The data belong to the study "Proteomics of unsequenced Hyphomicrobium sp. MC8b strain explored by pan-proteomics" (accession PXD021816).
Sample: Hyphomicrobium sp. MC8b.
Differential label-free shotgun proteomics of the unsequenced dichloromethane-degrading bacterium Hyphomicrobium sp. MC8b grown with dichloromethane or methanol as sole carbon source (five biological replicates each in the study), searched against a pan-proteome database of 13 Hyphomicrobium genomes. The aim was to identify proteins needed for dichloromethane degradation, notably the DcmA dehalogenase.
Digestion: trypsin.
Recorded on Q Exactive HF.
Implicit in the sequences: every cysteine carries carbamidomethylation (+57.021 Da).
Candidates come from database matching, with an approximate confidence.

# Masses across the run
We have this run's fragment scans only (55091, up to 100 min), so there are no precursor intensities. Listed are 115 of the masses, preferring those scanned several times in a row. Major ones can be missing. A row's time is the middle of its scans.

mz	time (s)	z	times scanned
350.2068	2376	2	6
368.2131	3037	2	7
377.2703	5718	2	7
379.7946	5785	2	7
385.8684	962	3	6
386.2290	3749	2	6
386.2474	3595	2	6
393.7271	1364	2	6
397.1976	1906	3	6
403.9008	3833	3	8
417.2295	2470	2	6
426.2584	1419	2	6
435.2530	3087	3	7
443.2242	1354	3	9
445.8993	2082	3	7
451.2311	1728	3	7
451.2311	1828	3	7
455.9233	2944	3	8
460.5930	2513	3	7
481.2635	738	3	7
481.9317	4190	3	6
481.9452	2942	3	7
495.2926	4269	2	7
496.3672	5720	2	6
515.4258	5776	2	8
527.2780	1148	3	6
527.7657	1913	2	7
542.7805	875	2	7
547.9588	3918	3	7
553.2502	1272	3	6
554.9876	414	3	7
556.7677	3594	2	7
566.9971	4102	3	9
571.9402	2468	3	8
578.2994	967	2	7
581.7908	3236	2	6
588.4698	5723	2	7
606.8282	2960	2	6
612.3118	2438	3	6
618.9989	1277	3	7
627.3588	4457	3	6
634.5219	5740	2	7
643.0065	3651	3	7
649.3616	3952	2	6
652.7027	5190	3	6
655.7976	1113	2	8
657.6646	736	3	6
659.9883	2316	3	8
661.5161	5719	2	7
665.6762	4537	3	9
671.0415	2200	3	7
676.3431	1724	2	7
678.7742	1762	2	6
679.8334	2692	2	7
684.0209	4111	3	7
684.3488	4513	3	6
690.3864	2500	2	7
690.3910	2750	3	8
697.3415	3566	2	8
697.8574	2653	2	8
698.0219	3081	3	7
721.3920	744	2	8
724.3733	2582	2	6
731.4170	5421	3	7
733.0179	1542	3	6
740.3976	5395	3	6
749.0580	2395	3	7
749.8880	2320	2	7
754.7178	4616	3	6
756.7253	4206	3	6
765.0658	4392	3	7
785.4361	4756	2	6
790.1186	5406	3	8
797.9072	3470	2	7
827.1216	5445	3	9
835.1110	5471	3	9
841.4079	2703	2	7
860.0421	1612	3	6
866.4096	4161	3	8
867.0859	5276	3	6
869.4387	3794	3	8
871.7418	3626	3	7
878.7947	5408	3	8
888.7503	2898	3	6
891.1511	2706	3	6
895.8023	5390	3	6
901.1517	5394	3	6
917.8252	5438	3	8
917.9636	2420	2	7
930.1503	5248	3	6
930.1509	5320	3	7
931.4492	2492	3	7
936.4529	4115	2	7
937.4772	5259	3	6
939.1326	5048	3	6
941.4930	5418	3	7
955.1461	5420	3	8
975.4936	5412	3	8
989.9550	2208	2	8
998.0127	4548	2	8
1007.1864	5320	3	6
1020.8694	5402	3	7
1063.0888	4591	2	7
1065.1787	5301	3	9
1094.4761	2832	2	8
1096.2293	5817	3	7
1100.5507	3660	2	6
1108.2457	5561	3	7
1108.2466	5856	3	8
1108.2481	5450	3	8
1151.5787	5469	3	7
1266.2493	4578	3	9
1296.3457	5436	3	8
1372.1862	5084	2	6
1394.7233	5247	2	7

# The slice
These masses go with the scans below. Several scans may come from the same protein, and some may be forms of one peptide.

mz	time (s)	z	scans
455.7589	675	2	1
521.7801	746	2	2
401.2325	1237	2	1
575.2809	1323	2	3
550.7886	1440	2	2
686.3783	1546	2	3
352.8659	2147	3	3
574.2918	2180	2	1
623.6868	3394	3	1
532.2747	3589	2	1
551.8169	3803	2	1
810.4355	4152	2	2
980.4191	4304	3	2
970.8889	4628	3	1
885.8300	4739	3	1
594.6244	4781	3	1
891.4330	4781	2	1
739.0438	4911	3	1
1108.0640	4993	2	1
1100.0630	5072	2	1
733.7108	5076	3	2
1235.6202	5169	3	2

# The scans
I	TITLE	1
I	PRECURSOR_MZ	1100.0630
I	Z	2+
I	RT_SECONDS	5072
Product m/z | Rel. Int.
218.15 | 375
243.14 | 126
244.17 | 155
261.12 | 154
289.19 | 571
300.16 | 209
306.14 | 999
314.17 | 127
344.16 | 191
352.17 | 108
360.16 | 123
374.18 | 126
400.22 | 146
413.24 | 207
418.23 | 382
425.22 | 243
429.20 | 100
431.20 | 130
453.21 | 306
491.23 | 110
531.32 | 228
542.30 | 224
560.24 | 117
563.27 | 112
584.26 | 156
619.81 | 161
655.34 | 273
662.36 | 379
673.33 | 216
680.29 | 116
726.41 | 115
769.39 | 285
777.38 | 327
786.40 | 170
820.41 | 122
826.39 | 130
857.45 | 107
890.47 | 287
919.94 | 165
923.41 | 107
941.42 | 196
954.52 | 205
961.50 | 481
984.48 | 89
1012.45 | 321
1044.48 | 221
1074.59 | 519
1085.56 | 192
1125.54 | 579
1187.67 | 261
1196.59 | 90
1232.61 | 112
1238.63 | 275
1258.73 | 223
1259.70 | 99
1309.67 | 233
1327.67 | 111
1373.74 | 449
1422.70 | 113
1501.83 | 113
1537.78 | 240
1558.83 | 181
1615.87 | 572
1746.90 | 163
Peak annotations: 218.15 is y2 +AK; 289.19 is y3 +A; 418.23 is y4 +E; 531.32 is y5 +I; 662.36 is y6 +M; 777.38 is y7 +D; 890.47 is y8 +L; 961.50 is y9 +A; 1074.59 is y10 +L; 1187.67 is y11 +I; 1258.73 is y12 +A; 1373.74 is y13 +D; 1501.83 is y14 +K; 1558.83 is y15 +G; 1615.87 is y16 +G; 1746.90 is y17 +M; 306.14 is b3 +TGF; 453.21 is b4 +F; 584.26 is b5 +M; 826.39 is b8 +GGK; 941.42 is b9 +D; 1012.45 is b10 +A; 1125.54 is b11 +I; 563.27 is b11^2+; 1238.63 is b12 +L; 619.81 is b12^2+; 1309.67 is b13 +A; 655.34 is b13^2+; 1537.78 is b15 +LD; 769.39 is b15^2+; 400.22 is y4-18; 680.29 is b7-18; 923.41 is b9-18; 425.22 is a4; 300.16 is internal DAI; 314.17 is internal IEA; 352.17 is internal GFF; 360.16 is internal LDM; 413.24 is internal DAIL; 431.20 is internal ALDM
Match: TGFFMGGKDAILALDMIEAAK
Confidence: 99%

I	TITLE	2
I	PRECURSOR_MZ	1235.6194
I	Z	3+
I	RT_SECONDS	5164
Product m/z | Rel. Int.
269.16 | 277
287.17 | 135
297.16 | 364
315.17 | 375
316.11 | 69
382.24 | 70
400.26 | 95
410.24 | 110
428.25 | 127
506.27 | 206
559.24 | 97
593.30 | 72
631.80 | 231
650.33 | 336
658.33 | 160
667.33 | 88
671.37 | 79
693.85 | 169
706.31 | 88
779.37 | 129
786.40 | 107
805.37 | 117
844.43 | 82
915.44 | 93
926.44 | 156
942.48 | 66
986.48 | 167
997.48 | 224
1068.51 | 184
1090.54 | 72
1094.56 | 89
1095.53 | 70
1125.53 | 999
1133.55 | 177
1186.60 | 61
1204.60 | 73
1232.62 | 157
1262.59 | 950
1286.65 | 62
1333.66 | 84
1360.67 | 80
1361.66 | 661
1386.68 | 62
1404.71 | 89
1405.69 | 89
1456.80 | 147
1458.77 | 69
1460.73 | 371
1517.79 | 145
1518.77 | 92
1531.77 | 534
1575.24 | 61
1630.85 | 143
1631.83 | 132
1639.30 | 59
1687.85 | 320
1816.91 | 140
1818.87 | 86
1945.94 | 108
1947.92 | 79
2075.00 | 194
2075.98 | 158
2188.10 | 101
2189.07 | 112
Peak annotations: 506.27 is y4; 593.30 is y5 +S; 297.16 is y5^2+; 650.33 is y6 +G; 779.37 is y7 +E; 926.44 is y8 +F; 997.48 is y9 +A; 1068.51 is y10 +A; 1125.53 is y11 +G; 1262.59 is y12 +H; 631.80 is y12^2+; 1361.66 is y13 +V; 1460.73 is y14 +V; 1531.77 is y15 +A; 1687.85 is y17 +GV; 844.43 is y17^2+; 1816.91 is y18 +E; 1945.94 is y19 +E; 2188.10 is y21 +LE; 1094.56 is y21^2+; 1186.60 is y23^2+ +AL; 1286.65 is y25^2+ +VT; 1575.24 is y30^2+; 671.37 is b7; 786.40 is b8 +D; 915.44 is b9 +E; 986.48 is b10 +A; 1133.55 is b11 +F; 1232.62 is b12 +V; 1333.66 is b13 +T; 667.33 is b13^2+; 1404.71 is b14 +A; 1517.79 is b15 +L; 1630.85 is b16 +L; 2075.00 is b20; 658.33 is b13-18^2+; 1386.68 is b14-18; 693.85 is b14-18^2+; 316.11 is internal DEA; 428.25 is internal KIAD
Match: SGVKIADDEAFVTALLEEEGVAVVHGAAFEGSPSFR
Confidence: 99%

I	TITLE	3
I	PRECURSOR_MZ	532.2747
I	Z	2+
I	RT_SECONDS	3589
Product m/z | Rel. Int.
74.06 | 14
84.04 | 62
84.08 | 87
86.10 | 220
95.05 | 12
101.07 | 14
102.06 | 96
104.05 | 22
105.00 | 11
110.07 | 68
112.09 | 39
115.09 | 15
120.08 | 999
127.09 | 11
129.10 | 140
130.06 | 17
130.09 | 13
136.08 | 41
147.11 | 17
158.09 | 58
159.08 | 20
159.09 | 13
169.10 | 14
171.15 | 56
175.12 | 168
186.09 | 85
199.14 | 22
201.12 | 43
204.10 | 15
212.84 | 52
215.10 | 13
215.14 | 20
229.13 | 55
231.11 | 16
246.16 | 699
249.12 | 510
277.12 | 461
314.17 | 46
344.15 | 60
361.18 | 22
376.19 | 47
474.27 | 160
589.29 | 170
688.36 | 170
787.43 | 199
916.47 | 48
Peak annotations: 246.16 is y2 +GR[Methyl]; 361.18 is y3 +D; 474.27 is y4 +L; 589.29 is y5 +D; 688.36 is y6 +V; 787.43 is y7 +V; 916.47 is y8 +E; 277.12 is b2 +FE; 376.19 is b3 +V; 229.13 is y2-17; 249.12 is a2; 171.15 is internal VV-28; 199.14 is internal VV; 215.10 is internal VD; 314.17 is internal VVD; 84.04 is imm(E-18); 86.10 is imm(L/I); 102.06 is imm(E); 120.08 is imm(F)
Match: FEVVDLDGR[Methyl]
Confidence: 25%
Not ruled out: FEVVDLD[Methyl]GR (20%)
Source protein: Putative hemolysin (SAMN04488557_1585, A0A1I7NCJ5, Hyphomicrobium facile), if the peptide is right

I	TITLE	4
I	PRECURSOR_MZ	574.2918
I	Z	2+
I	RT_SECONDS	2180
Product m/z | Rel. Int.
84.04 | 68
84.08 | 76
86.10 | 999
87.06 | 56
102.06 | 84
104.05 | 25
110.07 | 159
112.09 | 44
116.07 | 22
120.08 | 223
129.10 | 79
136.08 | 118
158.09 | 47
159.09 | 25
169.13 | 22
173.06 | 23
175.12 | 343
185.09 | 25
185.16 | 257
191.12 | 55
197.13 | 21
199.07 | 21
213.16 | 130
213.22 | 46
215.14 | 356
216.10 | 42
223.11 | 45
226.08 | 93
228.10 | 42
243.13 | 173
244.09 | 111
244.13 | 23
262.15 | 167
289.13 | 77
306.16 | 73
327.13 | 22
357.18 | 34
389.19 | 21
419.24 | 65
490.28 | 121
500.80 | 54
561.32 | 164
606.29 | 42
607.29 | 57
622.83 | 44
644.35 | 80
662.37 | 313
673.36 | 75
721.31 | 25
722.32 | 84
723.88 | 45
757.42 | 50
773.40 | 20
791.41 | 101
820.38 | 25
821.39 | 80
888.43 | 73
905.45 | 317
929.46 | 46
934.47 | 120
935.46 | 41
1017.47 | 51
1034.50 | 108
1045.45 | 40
Peak annotations: -
Match: not identified

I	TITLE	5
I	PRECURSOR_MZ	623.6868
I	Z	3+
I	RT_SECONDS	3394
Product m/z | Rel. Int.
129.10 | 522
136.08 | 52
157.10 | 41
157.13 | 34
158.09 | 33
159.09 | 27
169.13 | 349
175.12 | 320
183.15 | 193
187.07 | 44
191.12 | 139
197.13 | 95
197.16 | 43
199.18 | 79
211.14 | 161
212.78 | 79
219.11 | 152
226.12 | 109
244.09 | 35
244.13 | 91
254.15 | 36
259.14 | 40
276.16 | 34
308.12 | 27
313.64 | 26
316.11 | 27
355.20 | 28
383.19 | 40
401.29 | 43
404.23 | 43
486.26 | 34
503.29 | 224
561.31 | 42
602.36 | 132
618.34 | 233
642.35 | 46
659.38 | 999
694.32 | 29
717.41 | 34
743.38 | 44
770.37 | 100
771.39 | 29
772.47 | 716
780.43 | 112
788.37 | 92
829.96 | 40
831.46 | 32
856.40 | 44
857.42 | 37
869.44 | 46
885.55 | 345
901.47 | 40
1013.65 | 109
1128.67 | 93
Peak annotations: -
Match: no peptide assigned

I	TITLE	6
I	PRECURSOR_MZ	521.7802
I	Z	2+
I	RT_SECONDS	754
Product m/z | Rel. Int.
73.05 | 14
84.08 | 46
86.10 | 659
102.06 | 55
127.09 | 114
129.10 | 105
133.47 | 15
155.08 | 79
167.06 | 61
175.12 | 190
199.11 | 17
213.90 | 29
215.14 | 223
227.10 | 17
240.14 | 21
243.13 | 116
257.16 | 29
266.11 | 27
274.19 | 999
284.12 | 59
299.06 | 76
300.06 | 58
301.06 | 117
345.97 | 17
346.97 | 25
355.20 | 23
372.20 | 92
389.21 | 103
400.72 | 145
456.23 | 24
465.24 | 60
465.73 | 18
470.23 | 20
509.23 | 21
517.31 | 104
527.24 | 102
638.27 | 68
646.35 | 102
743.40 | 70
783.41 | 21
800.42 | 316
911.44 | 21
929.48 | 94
Peak annotations: -
Match: no reliable match

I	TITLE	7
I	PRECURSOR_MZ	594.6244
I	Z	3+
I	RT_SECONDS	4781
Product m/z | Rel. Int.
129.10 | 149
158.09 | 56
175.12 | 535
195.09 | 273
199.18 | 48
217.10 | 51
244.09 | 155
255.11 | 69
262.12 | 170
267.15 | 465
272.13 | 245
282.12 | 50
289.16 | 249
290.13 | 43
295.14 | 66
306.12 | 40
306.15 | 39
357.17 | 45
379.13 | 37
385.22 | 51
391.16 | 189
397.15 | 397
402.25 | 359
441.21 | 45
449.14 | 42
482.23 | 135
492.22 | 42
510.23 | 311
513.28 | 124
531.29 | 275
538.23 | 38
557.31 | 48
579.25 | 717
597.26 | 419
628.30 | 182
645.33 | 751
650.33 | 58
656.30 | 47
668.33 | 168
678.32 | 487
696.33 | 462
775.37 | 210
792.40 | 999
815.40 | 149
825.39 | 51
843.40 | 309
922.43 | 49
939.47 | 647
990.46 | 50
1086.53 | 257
Peak annotations: 175.12 is y1 +R; 289.16 is y2 +N; 402.25 is y3 +I; 531.29 is y4 +E; 645.33 is y5 +N; 792.40 is y6 +F; 939.47 is y7 +F; 1086.53 is y8 +F; 195.09 is b2 +HG; 282.12 is b3 +S; 397.15 is b4 +D; 510.23 is b5 +L; 597.26 is b6 +S; 696.33 is b7 +V; 843.40 is b8 +F; 990.46 is b9 +F; 158.09 is y1-17; 272.13 is y2-17; 385.22 is y3-17; 513.28 is y4-18; 628.30 is y5-17; 775.37 is y6-17; 922.43 is y7-17; 379.13 is b4-18; 492.22 is b5-18; 579.25 is b6-18; 290.13 is b6-18^2+; 678.32 is b7-18; 825.39 is b8-18; 482.23 is a5; 668.33 is a7; 815.40 is a8; 244.09 is internal NE; 262.12 is internal FN; 267.15 is internal FF-28; 295.14 is internal FF; 357.17 is internal NEI; 391.16 is internal FNE; 538.23 is internal FFNE
Match: HGSDLSVFFFNEINR
Confidence: 99%

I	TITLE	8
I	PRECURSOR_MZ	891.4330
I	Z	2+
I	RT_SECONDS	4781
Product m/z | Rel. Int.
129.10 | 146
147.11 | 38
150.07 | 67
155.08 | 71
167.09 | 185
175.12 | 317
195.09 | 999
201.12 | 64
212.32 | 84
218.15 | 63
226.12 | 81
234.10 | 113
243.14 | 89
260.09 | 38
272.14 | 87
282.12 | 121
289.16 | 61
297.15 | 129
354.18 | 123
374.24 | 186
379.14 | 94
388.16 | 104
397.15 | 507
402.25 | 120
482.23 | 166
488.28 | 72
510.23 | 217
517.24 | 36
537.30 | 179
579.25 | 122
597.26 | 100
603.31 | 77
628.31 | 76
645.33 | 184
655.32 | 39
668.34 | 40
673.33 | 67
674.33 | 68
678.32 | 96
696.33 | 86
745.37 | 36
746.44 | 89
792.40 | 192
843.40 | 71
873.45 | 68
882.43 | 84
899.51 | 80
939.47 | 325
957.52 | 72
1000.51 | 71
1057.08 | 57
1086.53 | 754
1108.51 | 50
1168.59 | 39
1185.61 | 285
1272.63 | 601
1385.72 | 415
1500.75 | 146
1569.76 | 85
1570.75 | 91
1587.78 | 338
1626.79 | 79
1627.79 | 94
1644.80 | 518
The same neutral mass as scan 7, at another charge and at about the same time. Recurring here: scan 7's b8, y1, y2, y3, y5, y6, y7 and y8.
Peak annotations: 175.12 is y1 +R; 289.16 is y2 +N; 402.25 is y3 +I; 645.33 is y5 +NE; 792.40 is y6 +F; 939.47 is y7 +F; 1086.53 is y8 +F; 1185.61 is y9 +V; 1272.63 is y10 +S; 1385.72 is y11 +L; 1500.75 is y12 +D; 1587.78 is y13 +S; 1644.80 is y14 +G; 195.09 is b2 +HG; 282.12 is b3 +S; 397.15 is b4 +D; 510.23 is b5 +L; 597.26 is b6 +S; 696.33 is b7 +V; 843.40 is b8 +F; 272.14 is y2-17; 628.31 is y5-17; 1168.59 is y9-17; 1569.76 is y13-18; 1570.75 is y13-17; 1626.79 is y14-18; 1627.79 is y14-17; 379.14 is b4-18; 579.25 is b6-18; 678.32 is b7-18; 167.09 is a2; 482.23 is a5; 668.34 is a7; 882.43 is precursor-18^2+; 201.12 is internal LS; 260.09 is internal GSD
Match: HGSDLSVFFFNEINR
Confidence: 99%

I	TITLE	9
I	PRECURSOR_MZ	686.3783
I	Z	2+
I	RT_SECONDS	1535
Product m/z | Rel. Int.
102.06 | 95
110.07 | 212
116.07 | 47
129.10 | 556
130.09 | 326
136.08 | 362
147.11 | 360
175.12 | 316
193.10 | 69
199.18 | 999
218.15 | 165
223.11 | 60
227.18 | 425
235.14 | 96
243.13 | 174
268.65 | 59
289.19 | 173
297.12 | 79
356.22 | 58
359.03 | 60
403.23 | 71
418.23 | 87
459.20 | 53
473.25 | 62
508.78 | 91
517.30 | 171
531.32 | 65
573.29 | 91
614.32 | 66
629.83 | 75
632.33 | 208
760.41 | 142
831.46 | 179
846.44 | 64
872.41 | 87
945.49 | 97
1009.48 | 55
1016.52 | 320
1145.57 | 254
Peak annotations: 147.11 is y1 +K; 218.15 is y2 +A; 289.19 is y3 +A; 418.23 is y4 +E; 1145.57 is y11; 573.29 is y11^2+; 629.83 is y12^2+ +L; 227.18 is b2 +IL; 129.10 is y1-18; 130.09 is y1-17; 199.18 is a2; 243.13 is internal IE; 102.06 is imm(E)
Match: ILDANAKDIEAAK
Confidence: 90%
Source protein: Gamma-glutamyl phosphate reductase (proA, A0A1I7MTP2, Hyphomicrobium facile)

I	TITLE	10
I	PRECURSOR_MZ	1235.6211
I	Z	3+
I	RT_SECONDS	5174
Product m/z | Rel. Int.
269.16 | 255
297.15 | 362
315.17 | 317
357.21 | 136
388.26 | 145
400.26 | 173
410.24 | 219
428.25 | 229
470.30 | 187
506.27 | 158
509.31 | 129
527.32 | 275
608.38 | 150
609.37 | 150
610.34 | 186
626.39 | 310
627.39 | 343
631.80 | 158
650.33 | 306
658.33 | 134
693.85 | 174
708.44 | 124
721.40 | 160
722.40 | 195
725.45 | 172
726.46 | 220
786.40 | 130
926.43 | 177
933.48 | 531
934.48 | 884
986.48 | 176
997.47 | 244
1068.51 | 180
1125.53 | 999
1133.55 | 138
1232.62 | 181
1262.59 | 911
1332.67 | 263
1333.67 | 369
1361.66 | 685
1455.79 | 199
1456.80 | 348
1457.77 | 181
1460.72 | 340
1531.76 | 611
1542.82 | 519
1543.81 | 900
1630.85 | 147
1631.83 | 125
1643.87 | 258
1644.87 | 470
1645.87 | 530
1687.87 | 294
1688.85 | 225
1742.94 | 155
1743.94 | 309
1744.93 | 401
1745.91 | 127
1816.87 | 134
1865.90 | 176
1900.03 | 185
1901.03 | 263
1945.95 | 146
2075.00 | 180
Same precursor as scan 2 and at about the same time. Shared peaks include that scan's y11, y12, y12^2+, y13, y14, y15, y17 and y19.
Peak annotations: 506.27 is y4; 297.15 is y5^2+ +S; 650.33 is y6 +G; 926.43 is y8 +FE; 997.47 is y9 +A; 1068.51 is y10 +A; 1125.53 is y11 +G; 1262.59 is y12 +H; 631.80 is y12^2+; 1361.66 is y13 +V; 1460.72 is y14 +V; 1531.76 is y15 +A; 1687.87 is y17 +GV; 1816.87 is y18 +E; 1945.95 is y19 +E; 786.40 is b8; 986.48 is b10 +EA; 1133.55 is b11 +F; 1232.62 is b12 +V; 1333.67 is b13 +T; 1630.85 is b16 +ALL; 2075.00 is b20; 658.33 is b13-18^2+; 693.85 is b14-18^2+; 428.25 is internal KIAD
Match: SGVKIADDEAFVTALLEEEGVAVVHGAAFEGSPSFR
Confidence: 99%

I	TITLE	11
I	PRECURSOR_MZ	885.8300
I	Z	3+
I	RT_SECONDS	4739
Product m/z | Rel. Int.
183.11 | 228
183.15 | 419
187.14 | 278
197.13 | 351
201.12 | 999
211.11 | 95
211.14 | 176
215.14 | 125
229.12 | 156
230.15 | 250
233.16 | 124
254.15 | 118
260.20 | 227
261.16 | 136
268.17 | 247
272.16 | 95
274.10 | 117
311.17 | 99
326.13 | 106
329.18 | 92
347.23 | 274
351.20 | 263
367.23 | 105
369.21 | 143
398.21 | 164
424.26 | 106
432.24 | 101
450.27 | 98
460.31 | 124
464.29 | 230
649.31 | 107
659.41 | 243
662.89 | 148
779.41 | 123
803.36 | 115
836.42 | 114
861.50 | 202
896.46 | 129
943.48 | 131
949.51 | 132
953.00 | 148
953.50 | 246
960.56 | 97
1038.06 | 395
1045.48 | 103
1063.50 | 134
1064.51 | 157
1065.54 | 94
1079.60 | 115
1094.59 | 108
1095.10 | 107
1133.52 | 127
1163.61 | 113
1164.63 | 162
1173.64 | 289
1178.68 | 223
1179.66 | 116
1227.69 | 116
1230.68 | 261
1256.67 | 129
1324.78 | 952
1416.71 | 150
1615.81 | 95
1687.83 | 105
Peak annotations: 260.20 is y2 +LK; 347.23 is y3 +S; 460.31 is y4 +L; 659.41 is y7 +AGA; 1256.67 is y13; 896.46 is y17^2+; 953.00 is y18^2+ +I; 1038.06 is y20^2+ +GI; 1094.59 is y21^2+ +I; 1173.64 is y23^2+ +GT; 197.13 is b2 +VP; 367.23 is b4 +LG; 1164.63 is y23-18^2+; 450.27 is b5-18; 254.15 is internal LGT-18; 268.17 is internal PLG; 272.16 is internal LGT; 311.17 is internal PNV; 329.18 is internal GTIG; 369.21 is internal PLGT; 953.50 is y18^2+ isotope
Match: VPLGTIGIIYESRPNVTADAGALSLK
Confidence: 90%
Source protein: Gamma-glutamyl phosphate reductase (proA, A0A1I7MTP2, Hyphomicrobium facile)

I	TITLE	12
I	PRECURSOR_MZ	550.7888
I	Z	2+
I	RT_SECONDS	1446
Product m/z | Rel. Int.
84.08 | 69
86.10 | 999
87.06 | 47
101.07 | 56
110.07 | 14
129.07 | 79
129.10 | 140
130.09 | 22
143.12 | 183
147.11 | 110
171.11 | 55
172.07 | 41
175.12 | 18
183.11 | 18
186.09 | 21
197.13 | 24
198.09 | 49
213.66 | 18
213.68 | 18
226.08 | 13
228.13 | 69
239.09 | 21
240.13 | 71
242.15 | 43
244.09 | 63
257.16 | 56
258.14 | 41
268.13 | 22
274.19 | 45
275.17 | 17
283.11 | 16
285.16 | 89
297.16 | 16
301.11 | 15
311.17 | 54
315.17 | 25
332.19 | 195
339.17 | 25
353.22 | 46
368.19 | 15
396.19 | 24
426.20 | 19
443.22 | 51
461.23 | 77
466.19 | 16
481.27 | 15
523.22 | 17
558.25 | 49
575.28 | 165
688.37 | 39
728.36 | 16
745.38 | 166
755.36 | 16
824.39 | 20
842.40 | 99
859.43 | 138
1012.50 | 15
Peak annotations: 147.11 is y1 +K; 275.17 is y2 +Q; 332.19 is y3 +G; 461.23 is y4 +E; 575.28 is y5 +N; 745.38 is y7 +GL; 859.43 is y8 +N; 129.07 is b2 +AG; 242.15 is b3 +L; 129.10 is y1-18; 130.09 is y1-17; 257.16 is y2-18; 258.14 is y2-17; 315.17 is y3-17; 443.22 is y4-18; 558.25 is y5-17; 728.36 is y7-17; 842.40 is y8-17; 1012.50 is y10-17; 339.17 is b4-17; 396.19 is b5-17; 101.07 is a2; 143.12 is internal GL-28; 171.11 is internal GL; 172.07 is internal NG; 186.09 is internal GQ; 226.08 is internal NE-18; 228.13 is internal LN; 244.09 is internal NE; 283.11 is internal NEG-18; 285.16 is internal GLN; 301.11 is internal NEG; 84.08 is imm(K-17); 86.10 is imm(L/I); 87.06 is imm(N)
Match: AGLNGLNEGQK
Confidence: 99%

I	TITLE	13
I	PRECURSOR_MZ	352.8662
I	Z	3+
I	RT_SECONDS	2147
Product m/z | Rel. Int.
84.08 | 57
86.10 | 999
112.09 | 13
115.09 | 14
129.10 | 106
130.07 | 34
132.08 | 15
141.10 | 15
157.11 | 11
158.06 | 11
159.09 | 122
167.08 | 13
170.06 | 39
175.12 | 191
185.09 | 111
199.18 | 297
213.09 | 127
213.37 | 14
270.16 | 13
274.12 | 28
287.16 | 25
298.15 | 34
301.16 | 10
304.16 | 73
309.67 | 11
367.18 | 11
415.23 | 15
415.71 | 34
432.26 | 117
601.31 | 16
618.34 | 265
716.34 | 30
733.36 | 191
Peak annotations: 175.12 is y1 +R; 304.16 is y2 +E; 432.26 is y3 +K; 618.34 is y4 +W; 309.67 is y4^2+; 733.36 is y5 +D; 367.18 is y5^2+; 415.71 is y6^2+ +P; 157.11 is y1-18; 415.23 is y3-17; 601.31 is y4-17; 301.16 is y4-17^2+; 716.34 is y5-17; 199.18 is a2; 185.09 is internal PD-28; 213.09 is internal PD; 84.08 is imm(K-17); 86.10 is imm(L/I); 112.09 is imm(R-17); 159.09 is imm(W)
Match: LIPDWKER
Confidence: 99%
Source protein: Electron transfer flavoprotein-ubiquinone oxidoreductase (HYPDE_37903, N0BAF6, Hyphomicrobium denitrificans)

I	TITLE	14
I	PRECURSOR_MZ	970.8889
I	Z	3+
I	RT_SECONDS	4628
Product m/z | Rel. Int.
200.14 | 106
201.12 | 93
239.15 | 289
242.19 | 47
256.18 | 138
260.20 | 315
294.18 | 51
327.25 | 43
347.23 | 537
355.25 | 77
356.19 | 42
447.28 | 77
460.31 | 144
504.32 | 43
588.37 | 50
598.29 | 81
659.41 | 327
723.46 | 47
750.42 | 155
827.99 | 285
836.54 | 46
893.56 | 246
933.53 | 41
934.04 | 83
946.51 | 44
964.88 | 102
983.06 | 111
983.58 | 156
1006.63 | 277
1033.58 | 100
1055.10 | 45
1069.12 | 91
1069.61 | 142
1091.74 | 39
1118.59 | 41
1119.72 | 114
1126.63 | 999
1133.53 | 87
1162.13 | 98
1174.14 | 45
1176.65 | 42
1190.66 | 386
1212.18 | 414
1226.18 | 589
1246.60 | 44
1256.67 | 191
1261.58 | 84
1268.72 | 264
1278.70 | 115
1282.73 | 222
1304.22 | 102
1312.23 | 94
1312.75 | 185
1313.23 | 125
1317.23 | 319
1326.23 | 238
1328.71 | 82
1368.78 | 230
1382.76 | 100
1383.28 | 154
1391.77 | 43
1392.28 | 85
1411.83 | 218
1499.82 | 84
Compared with scan 11, the neutral mass is about 255.18 Da heavier. The peaks in common include that scan's y2, y3, y4, y7 and y13.
Peak annotations: 260.20 is y2 +LK; 347.23 is y3 +S; 460.31 is y4 +L; 588.37 is y6 +GA; 659.41 is y7 +A; 946.51 is y10 +TAD; 1256.67 is y13 +PNV; 1499.82 is y15 +SR; 750.42 is y15^2+; 1278.70 is y25^2+; 256.18 is b2 +VR; 355.25 is b3 +V; 723.46 is b7; 836.54 is b8 +I; 893.56 is b9 +G; 447.28 is b9^2+; 1006.63 is b10 +I; 1119.72 is b11 +I; 1411.83 is b13 +YE; 827.99 is b15^2+ +SR; 933.53 is b17^2+ +PN; 983.06 is b18^2+ +V; 1033.58 is b19^2+ +T; 1069.12 is b20^2+ +A; 1126.63 is b21^2+ +D; 1162.13 is b22^2+ +A; 1190.66 is b23^2+ +G; 1226.18 is b24^2+ +A; 1282.73 is b25^2+ +L; 1326.23 is b26^2+ +S; 1382.76 is b27^2+ +L; 242.19 is y2-18; 239.15 is b2-17; 1317.23 is b26-18^2+; 327.25 is a3; 1091.74 is a11; 964.88 is precursor-18^3+; 201.12 is internal VT; 598.29 is internal PNVTAD; 934.04 is b17^2+ isotope; 1069.61 is b20^2+ isotope
Match: VRVPLGTIGIIYESRPNVTADAGALSLK
Confidence: 99%
Source protein: Gamma-glutamyl phosphate reductase (proA, A0A1I7MTP2, Hyphomicrobium facile)

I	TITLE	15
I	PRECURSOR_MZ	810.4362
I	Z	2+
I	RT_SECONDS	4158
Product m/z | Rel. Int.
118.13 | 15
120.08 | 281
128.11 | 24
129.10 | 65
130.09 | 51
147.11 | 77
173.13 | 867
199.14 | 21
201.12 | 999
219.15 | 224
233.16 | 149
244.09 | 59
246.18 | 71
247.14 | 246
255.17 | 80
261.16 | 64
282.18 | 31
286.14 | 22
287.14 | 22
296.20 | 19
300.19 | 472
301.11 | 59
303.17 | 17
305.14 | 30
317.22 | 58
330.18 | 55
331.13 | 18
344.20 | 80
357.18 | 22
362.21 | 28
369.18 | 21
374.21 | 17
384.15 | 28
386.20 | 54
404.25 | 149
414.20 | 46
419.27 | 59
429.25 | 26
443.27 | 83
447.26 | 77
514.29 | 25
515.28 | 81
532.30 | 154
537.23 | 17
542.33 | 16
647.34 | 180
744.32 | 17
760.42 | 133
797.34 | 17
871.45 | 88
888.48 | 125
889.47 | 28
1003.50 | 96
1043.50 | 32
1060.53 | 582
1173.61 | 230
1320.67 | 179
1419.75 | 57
Peak annotations: -
Match: no peptide assigned

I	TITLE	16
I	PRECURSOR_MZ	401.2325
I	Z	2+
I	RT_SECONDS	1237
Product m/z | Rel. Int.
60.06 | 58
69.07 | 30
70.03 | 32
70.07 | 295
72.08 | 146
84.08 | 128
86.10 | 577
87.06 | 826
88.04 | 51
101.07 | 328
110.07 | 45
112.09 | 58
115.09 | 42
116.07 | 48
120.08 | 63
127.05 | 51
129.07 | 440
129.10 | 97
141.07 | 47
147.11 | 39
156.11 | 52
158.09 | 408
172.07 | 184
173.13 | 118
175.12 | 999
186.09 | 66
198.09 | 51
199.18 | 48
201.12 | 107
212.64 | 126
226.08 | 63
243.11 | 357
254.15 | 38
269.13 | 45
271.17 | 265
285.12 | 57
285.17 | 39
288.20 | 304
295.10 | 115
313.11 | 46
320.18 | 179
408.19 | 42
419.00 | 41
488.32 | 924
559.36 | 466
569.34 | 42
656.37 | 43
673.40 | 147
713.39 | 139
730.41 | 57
Peak annotations: 175.12 is y1 +R; 288.20 is y2 +L; 488.32 is y4 +SI; 559.36 is y5 +A; 673.40 is y6 +N; 129.07 is b2 +AG; 243.11 is b3 +N; 158.09 is y1-17; 271.17 is y2-17; 656.37 is y6-17; 713.39 is y7-17; 226.08 is b3-17; 101.07 is a2; 172.07 is internal GN; 173.13 is internal SI-28; 186.09 is internal NA; 201.12 is internal SI; 86.10 is imm(L/I); 87.06 is imm(N); 112.09 is imm(R-17)
Match: AGNASILR
Confidence: 99%
Source protein: Gamma-glutamyl phosphate reductase (proA, A0A1I7MTP2, Hyphomicrobium facile)

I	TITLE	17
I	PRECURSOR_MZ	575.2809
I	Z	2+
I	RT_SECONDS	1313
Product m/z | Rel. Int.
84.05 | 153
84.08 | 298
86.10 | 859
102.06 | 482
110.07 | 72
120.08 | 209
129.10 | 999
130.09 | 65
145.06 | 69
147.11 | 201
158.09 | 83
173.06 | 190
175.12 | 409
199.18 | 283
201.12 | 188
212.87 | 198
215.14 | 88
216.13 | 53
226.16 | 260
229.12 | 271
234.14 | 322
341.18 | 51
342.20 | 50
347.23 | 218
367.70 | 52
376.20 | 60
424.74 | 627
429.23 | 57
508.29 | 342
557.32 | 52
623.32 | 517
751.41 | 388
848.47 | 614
Peak annotations: 175.12 is y1 +R; 508.29 is y4 +SFV; 623.32 is y5 +D; 751.41 is y6 +K; 376.20 is y6^2+; 848.47 is y7 +P; 424.74 is y7^2+; 173.06 is b2 +DG; 158.09 is y1-17; 367.70 is y6-17^2+; 145.06 is a2; 226.16 is internal PK; 341.18 is internal PKD; 84.05 is imm(E-18); 84.08 is imm(K-17); 102.06 is imm(E); 120.08 is imm(F)
Match: DGEPKDSFVR
Confidence: 99%
Source protein: Electron transfer flavoprotein-ubiquinone oxidoreductase (HYPDE_37903, N0BAF6, Hyphomicrobium denitrificans)

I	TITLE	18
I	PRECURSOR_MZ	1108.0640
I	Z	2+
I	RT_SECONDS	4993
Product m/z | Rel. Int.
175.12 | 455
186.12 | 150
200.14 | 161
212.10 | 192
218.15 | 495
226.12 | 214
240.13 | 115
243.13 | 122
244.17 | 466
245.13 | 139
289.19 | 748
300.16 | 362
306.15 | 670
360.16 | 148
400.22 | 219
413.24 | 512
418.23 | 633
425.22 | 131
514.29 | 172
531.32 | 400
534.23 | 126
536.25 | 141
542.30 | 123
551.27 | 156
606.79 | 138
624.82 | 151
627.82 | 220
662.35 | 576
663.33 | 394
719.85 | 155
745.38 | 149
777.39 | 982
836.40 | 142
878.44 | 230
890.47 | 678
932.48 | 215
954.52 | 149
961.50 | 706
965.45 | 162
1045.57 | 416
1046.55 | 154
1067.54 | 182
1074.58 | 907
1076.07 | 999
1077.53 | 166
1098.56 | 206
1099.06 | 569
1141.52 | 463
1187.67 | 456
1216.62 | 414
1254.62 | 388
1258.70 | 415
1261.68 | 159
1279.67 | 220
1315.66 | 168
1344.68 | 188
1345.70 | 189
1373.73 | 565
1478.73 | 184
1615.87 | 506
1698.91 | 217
Relative to scan 1, the neutral mass is about 16.00 Da heavier. The peaks in common include scan 1's y6, y7, y8, y9, y10, y11, y13 and y16. Shifted by that mass, divided by the ion's charge: scan 1's b11 to 1141.52, b12 to 1254.62, b12^2+ to 627.82, b13^2+ to 663.33.
Peak annotations: 218.15 is y2 +AK; 289.19 is y3 +A; 418.23 is y4 +E; 531.32 is y5 +I; 662.35 is y6 +M; 777.39 is y7 +D; 890.47 is y8 +L; 961.50 is y9 +A; 1074.58 is y10 +L; 1187.67 is y11 +I; 1258.70 is y12 +A; 1373.73 is y13 +D; 1615.87 is y16 +GGK; 306.15 is b3 +TGF; 1141.52 is b11; 1254.62 is b12 +L; 627.82 is b12^2+; 663.33 is b13^2+ +A; 200.14 is y2-18; 400.22 is y4-18; 514.29 is y5-17; 1698.91 is y17-64; 536.25 is b5-64; 1077.53 is b11-64; 1076.07 is precursor-64^2+; 1099.06 is precursor-18^2+; 186.12 is internal GK; 243.13 is internal IE; 245.13 is internal MI; 300.16 is internal DAI; 360.16 is internal LDM; 413.24 is internal DAIL
Match: TGFFM[Oxidation]GGKDAILALDMIEAAK
Confidence: 99%

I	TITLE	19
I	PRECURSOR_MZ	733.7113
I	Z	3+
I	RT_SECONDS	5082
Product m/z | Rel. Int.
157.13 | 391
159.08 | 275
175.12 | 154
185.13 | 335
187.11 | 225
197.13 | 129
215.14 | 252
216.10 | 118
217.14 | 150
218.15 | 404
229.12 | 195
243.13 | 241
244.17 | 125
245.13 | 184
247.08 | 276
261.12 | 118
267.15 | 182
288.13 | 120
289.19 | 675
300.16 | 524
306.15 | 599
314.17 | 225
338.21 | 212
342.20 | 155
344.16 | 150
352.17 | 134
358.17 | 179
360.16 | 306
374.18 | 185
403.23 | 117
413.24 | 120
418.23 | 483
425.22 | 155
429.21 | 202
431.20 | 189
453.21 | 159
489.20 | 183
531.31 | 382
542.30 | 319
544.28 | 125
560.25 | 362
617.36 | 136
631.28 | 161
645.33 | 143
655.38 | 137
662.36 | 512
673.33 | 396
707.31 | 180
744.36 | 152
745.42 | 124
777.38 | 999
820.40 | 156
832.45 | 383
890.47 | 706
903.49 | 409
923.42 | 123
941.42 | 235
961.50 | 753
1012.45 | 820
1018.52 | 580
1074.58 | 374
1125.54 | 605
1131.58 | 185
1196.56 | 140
Same neutral mass as scan 1, at another charge and at about the same time. The peaks in common include scan 1's y3, y4, y5, y6, y7, y8, y9 and y10.
Peak annotations: 218.15 is y2 +AK; 289.19 is y3 +A; 418.23 is y4 +E; 531.31 is y5 +I; 662.36 is y6 +M; 777.38 is y7 +D; 890.47 is y8 +L; 961.50 is y9 +A; 1074.58 is y10 +L; 159.08 is b2 +TG; 306.15 is b3 +F; 453.21 is b4 +F; 941.42 is b9; 1012.45 is b10 +A; 1125.54 is b11 +I; 645.33 is y6-17; 288.13 is b3-18; 923.42 is b9-18; 425.22 is a4; 157.13 is internal AI-28; 185.13 is internal AI; 215.14 is internal IE-28; 217.14 is internal MI-28; 229.12 is internal LD; 243.13 is internal IE; 245.13 is internal MI; 247.08 is internal DM; 300.16 is internal DAI; 314.17 is internal IEA; 352.17 is internal GFF; 358.17 is internal GGKD; 360.16 is internal LDM; 413.24 is internal DAIL; 431.20 is internal ALDM; 489.20 is internal DMIE
Match: TGFFMGGKDAILALDMIEAAK
Confidence: 99%

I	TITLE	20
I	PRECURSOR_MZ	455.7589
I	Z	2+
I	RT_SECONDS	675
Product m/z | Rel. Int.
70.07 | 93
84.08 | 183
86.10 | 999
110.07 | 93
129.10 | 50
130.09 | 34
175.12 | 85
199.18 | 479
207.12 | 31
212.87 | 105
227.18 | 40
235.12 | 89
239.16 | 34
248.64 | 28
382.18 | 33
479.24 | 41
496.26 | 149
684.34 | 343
Peak annotations: 175.12 is y1 +R; 496.26 is y4 +PHS; 248.64 is y4^2+; 684.34 is y6 +ST; 227.18 is b2 +LI; 382.18 is y3-17; 479.24 is y4-17; 199.18 is a2; 207.12 is internal PH-28; 235.12 is internal PH; 70.07 is imm(P); 86.10 is imm(L/I); 110.07 is imm(H)
Match: LISTPHSR
Confidence: 50%
Source protein: Putative hemolysin (SAMN04488557_1585, A0A1I7NCJ5, Hyphomicrobium facile), if the peptide is right

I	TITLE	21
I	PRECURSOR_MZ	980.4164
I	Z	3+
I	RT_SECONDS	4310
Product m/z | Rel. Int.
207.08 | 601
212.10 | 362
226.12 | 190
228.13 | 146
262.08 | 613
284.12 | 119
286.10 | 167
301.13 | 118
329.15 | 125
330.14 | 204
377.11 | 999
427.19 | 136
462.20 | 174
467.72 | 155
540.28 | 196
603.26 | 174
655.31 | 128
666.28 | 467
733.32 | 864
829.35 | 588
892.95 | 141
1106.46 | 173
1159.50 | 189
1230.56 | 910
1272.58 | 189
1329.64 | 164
Peak annotations: 207.08 is y2 +GM; 1106.46 is y12; 262.08 is b2 +TC; 377.11 is b3 +D; 733.32 is b6 +IKD; 1159.50 is b10; 1272.58 is b11 +I; 212.10 is internal PN; 228.13 is internal NI; 284.12 is internal PEG; 301.13 is internal NW; 330.14 is internal SQN; 427.19 is internal PSQN; 540.28 is internal PSQNI
Match: TCDIKDPSQNINWTCPEGGGGPNYAGM
Confidence: 90%
Source protein: Electron transfer flavoprotein-ubiquinone oxidoreductase (SAMN04488557_2849, A0A1I7NQA5, Hyphomicrobium facile)

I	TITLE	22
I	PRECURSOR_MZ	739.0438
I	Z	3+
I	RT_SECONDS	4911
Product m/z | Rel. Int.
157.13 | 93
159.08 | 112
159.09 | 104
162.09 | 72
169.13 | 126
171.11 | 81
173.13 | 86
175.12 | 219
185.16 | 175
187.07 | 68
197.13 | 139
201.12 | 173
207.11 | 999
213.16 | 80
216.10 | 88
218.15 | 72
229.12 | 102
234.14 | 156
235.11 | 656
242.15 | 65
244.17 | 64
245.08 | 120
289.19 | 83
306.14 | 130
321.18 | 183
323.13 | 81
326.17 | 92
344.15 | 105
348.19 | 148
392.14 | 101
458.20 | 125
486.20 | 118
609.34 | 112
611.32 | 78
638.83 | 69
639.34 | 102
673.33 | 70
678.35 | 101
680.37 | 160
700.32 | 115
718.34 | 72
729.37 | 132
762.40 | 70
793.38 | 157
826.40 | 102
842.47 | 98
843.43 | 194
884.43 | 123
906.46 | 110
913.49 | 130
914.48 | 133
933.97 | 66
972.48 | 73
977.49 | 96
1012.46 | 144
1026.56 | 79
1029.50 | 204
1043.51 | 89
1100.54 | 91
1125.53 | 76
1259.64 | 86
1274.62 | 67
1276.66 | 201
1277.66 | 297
The same neutral mass as scan 18, at another charge. A modification may sit on another residue here, which would move the fragments between the two sites. The peaks in common include that scan's b3, y2 and y3.
Peak annotations: 218.15 is y2 +AK; 289.19 is y3 +A; 678.35 is y6 +M[Oxidation]IE; 793.38 is y7 +D; 906.46 is y8 +L; 977.49 is y9 +A; 159.08 is b2 +TG; 306.14 is b3 +F; 1012.46 is b10; 1125.53 is b11 +I; 201.12 is y2-17; 729.37 is y7-64; 842.47 is y8-64; 913.49 is y9-64
Match: TGFFMGGKDAILALDM[Oxidation]IEAAK
Confidence: 99%
Apparently also in the isolation window: EPGGYITPVEAAGEFSTFVSR/3 at m/z 738.70, with 175.12 is y1; 609.34 is y5; 718.34 is b7; 843.43 is y7; 972.48 is y8; 1029.50 is y9; 1100.54 is y10

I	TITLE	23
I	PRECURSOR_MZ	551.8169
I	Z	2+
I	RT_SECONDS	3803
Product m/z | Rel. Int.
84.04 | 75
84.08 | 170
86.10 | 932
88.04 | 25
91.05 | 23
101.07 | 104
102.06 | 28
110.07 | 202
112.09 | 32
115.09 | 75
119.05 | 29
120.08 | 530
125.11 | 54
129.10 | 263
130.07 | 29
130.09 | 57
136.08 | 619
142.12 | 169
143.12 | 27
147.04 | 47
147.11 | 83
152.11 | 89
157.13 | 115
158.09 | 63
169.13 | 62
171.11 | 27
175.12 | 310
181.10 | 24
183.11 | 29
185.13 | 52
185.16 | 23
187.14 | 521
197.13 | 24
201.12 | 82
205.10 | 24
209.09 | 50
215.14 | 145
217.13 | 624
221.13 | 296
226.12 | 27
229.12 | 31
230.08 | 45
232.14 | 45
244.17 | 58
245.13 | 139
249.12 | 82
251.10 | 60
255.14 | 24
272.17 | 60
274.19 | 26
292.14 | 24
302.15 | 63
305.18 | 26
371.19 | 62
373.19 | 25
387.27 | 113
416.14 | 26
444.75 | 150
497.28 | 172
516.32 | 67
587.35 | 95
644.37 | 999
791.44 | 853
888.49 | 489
Peak annotations: 175.12 is y1 +R; 274.19 is y2 +V; 387.27 is y3 +L; 516.32 is y4 +E; 587.35 is y5 +A; 644.37 is y6 +G; 791.44 is y7 +F; 888.49 is y8 +P; 444.75 is y8^2+; 215.14 is b2 +LT; 158.09 is y1-17; 197.13 is b2-18; 187.14 is a2; 205.10 is internal FG; 217.13 is internal PF-28; 245.13 is internal PF; 302.15 is internal PFG; 371.19 is internal GAEL; 373.19 is internal PFGA; 84.04 is imm(E-18); 86.10 is imm(L/I); 102.06 is imm(E); 112.09 is imm(R-17); 120.08 is imm(F)
Match: LTPFGAELVR
Confidence: 99%
Source protein: ModE family transcriptional regulator (HYPDE_24828, N0B9A7, Hyphomicrobium denitrificans)

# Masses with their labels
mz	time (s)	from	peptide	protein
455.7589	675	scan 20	LISTPHSR (only a guess)	Putative hemolysin (A0A1I7NCJ5), if the peptide is right
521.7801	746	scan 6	unknown	-
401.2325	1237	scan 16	AGNASILR	proA
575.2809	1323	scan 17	DGEPKDSFVR	Electron transfer flavoprotein-ubiquinone oxidoreductase (N0BAF6)
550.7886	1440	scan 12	AGLNGLNEGQK	-
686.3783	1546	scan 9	ILDANAKDIEAAK	proA
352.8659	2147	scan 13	LIPDWKER	Electron transfer flavoprotein-ubiquinone oxidoreductase (N0BAF6)
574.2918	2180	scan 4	unknown	-
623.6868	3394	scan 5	unknown	-
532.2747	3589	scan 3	FEVVDLDGR[Methyl] (only a guess)	Putative hemolysin (A0A1I7NCJ5), if the peptide is right
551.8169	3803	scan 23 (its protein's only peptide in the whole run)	LTPFGAELVR	ModE family transcriptional regulator (N0B9A7) (rests on one peptide)
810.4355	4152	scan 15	unknown	-
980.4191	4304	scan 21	TCDIKDPSQNINWTCPEGGGGPNYAGM	Electron transfer flavoprotein-ubiquinone oxidoreductase (A0A1I7NQA5)
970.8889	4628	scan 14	VRVPLGTIGIIYESRPNVTADAGALSLK	proA
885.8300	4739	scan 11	VPLGTIGIIYESRPNVTADAGALSLK	proA
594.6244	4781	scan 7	HGSDLSVFFFNEINR	-
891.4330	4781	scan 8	HGSDLSVFFFNEINR	-
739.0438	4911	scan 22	TGFFMGGKDAILALDM[Oxidation]IEAAK	-
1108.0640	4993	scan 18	TGFFM[Oxidation]GGKDAILALDMIEAAK	-
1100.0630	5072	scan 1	TGFFMGGKDAILALDMIEAAK	-
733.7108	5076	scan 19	TGFFMGGKDAILALDMIEAAK	-
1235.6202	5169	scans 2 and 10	SGVKIADDEAFVTALLEEEGVAVVHGAAFEGSPSFR	-

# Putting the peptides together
- Scans 9, 11, 14 and 16: 4 peptides of Gamma-glutamyl phosphate reductase (proA, A0A1I7MTP2, Hyphomicrobium facile). These scans cover residues 55-67 and 121-156 of its 428 residues.
- Scans 13 and 17: 2 peptides of Electron transfer flavoprotein-ubiquinone oxidoreductase (HYPDE_37903, N0BAF6, Hyphomicrobium denitrificans). These scans cover residues 74-81 and 172-181 of its 560 residues.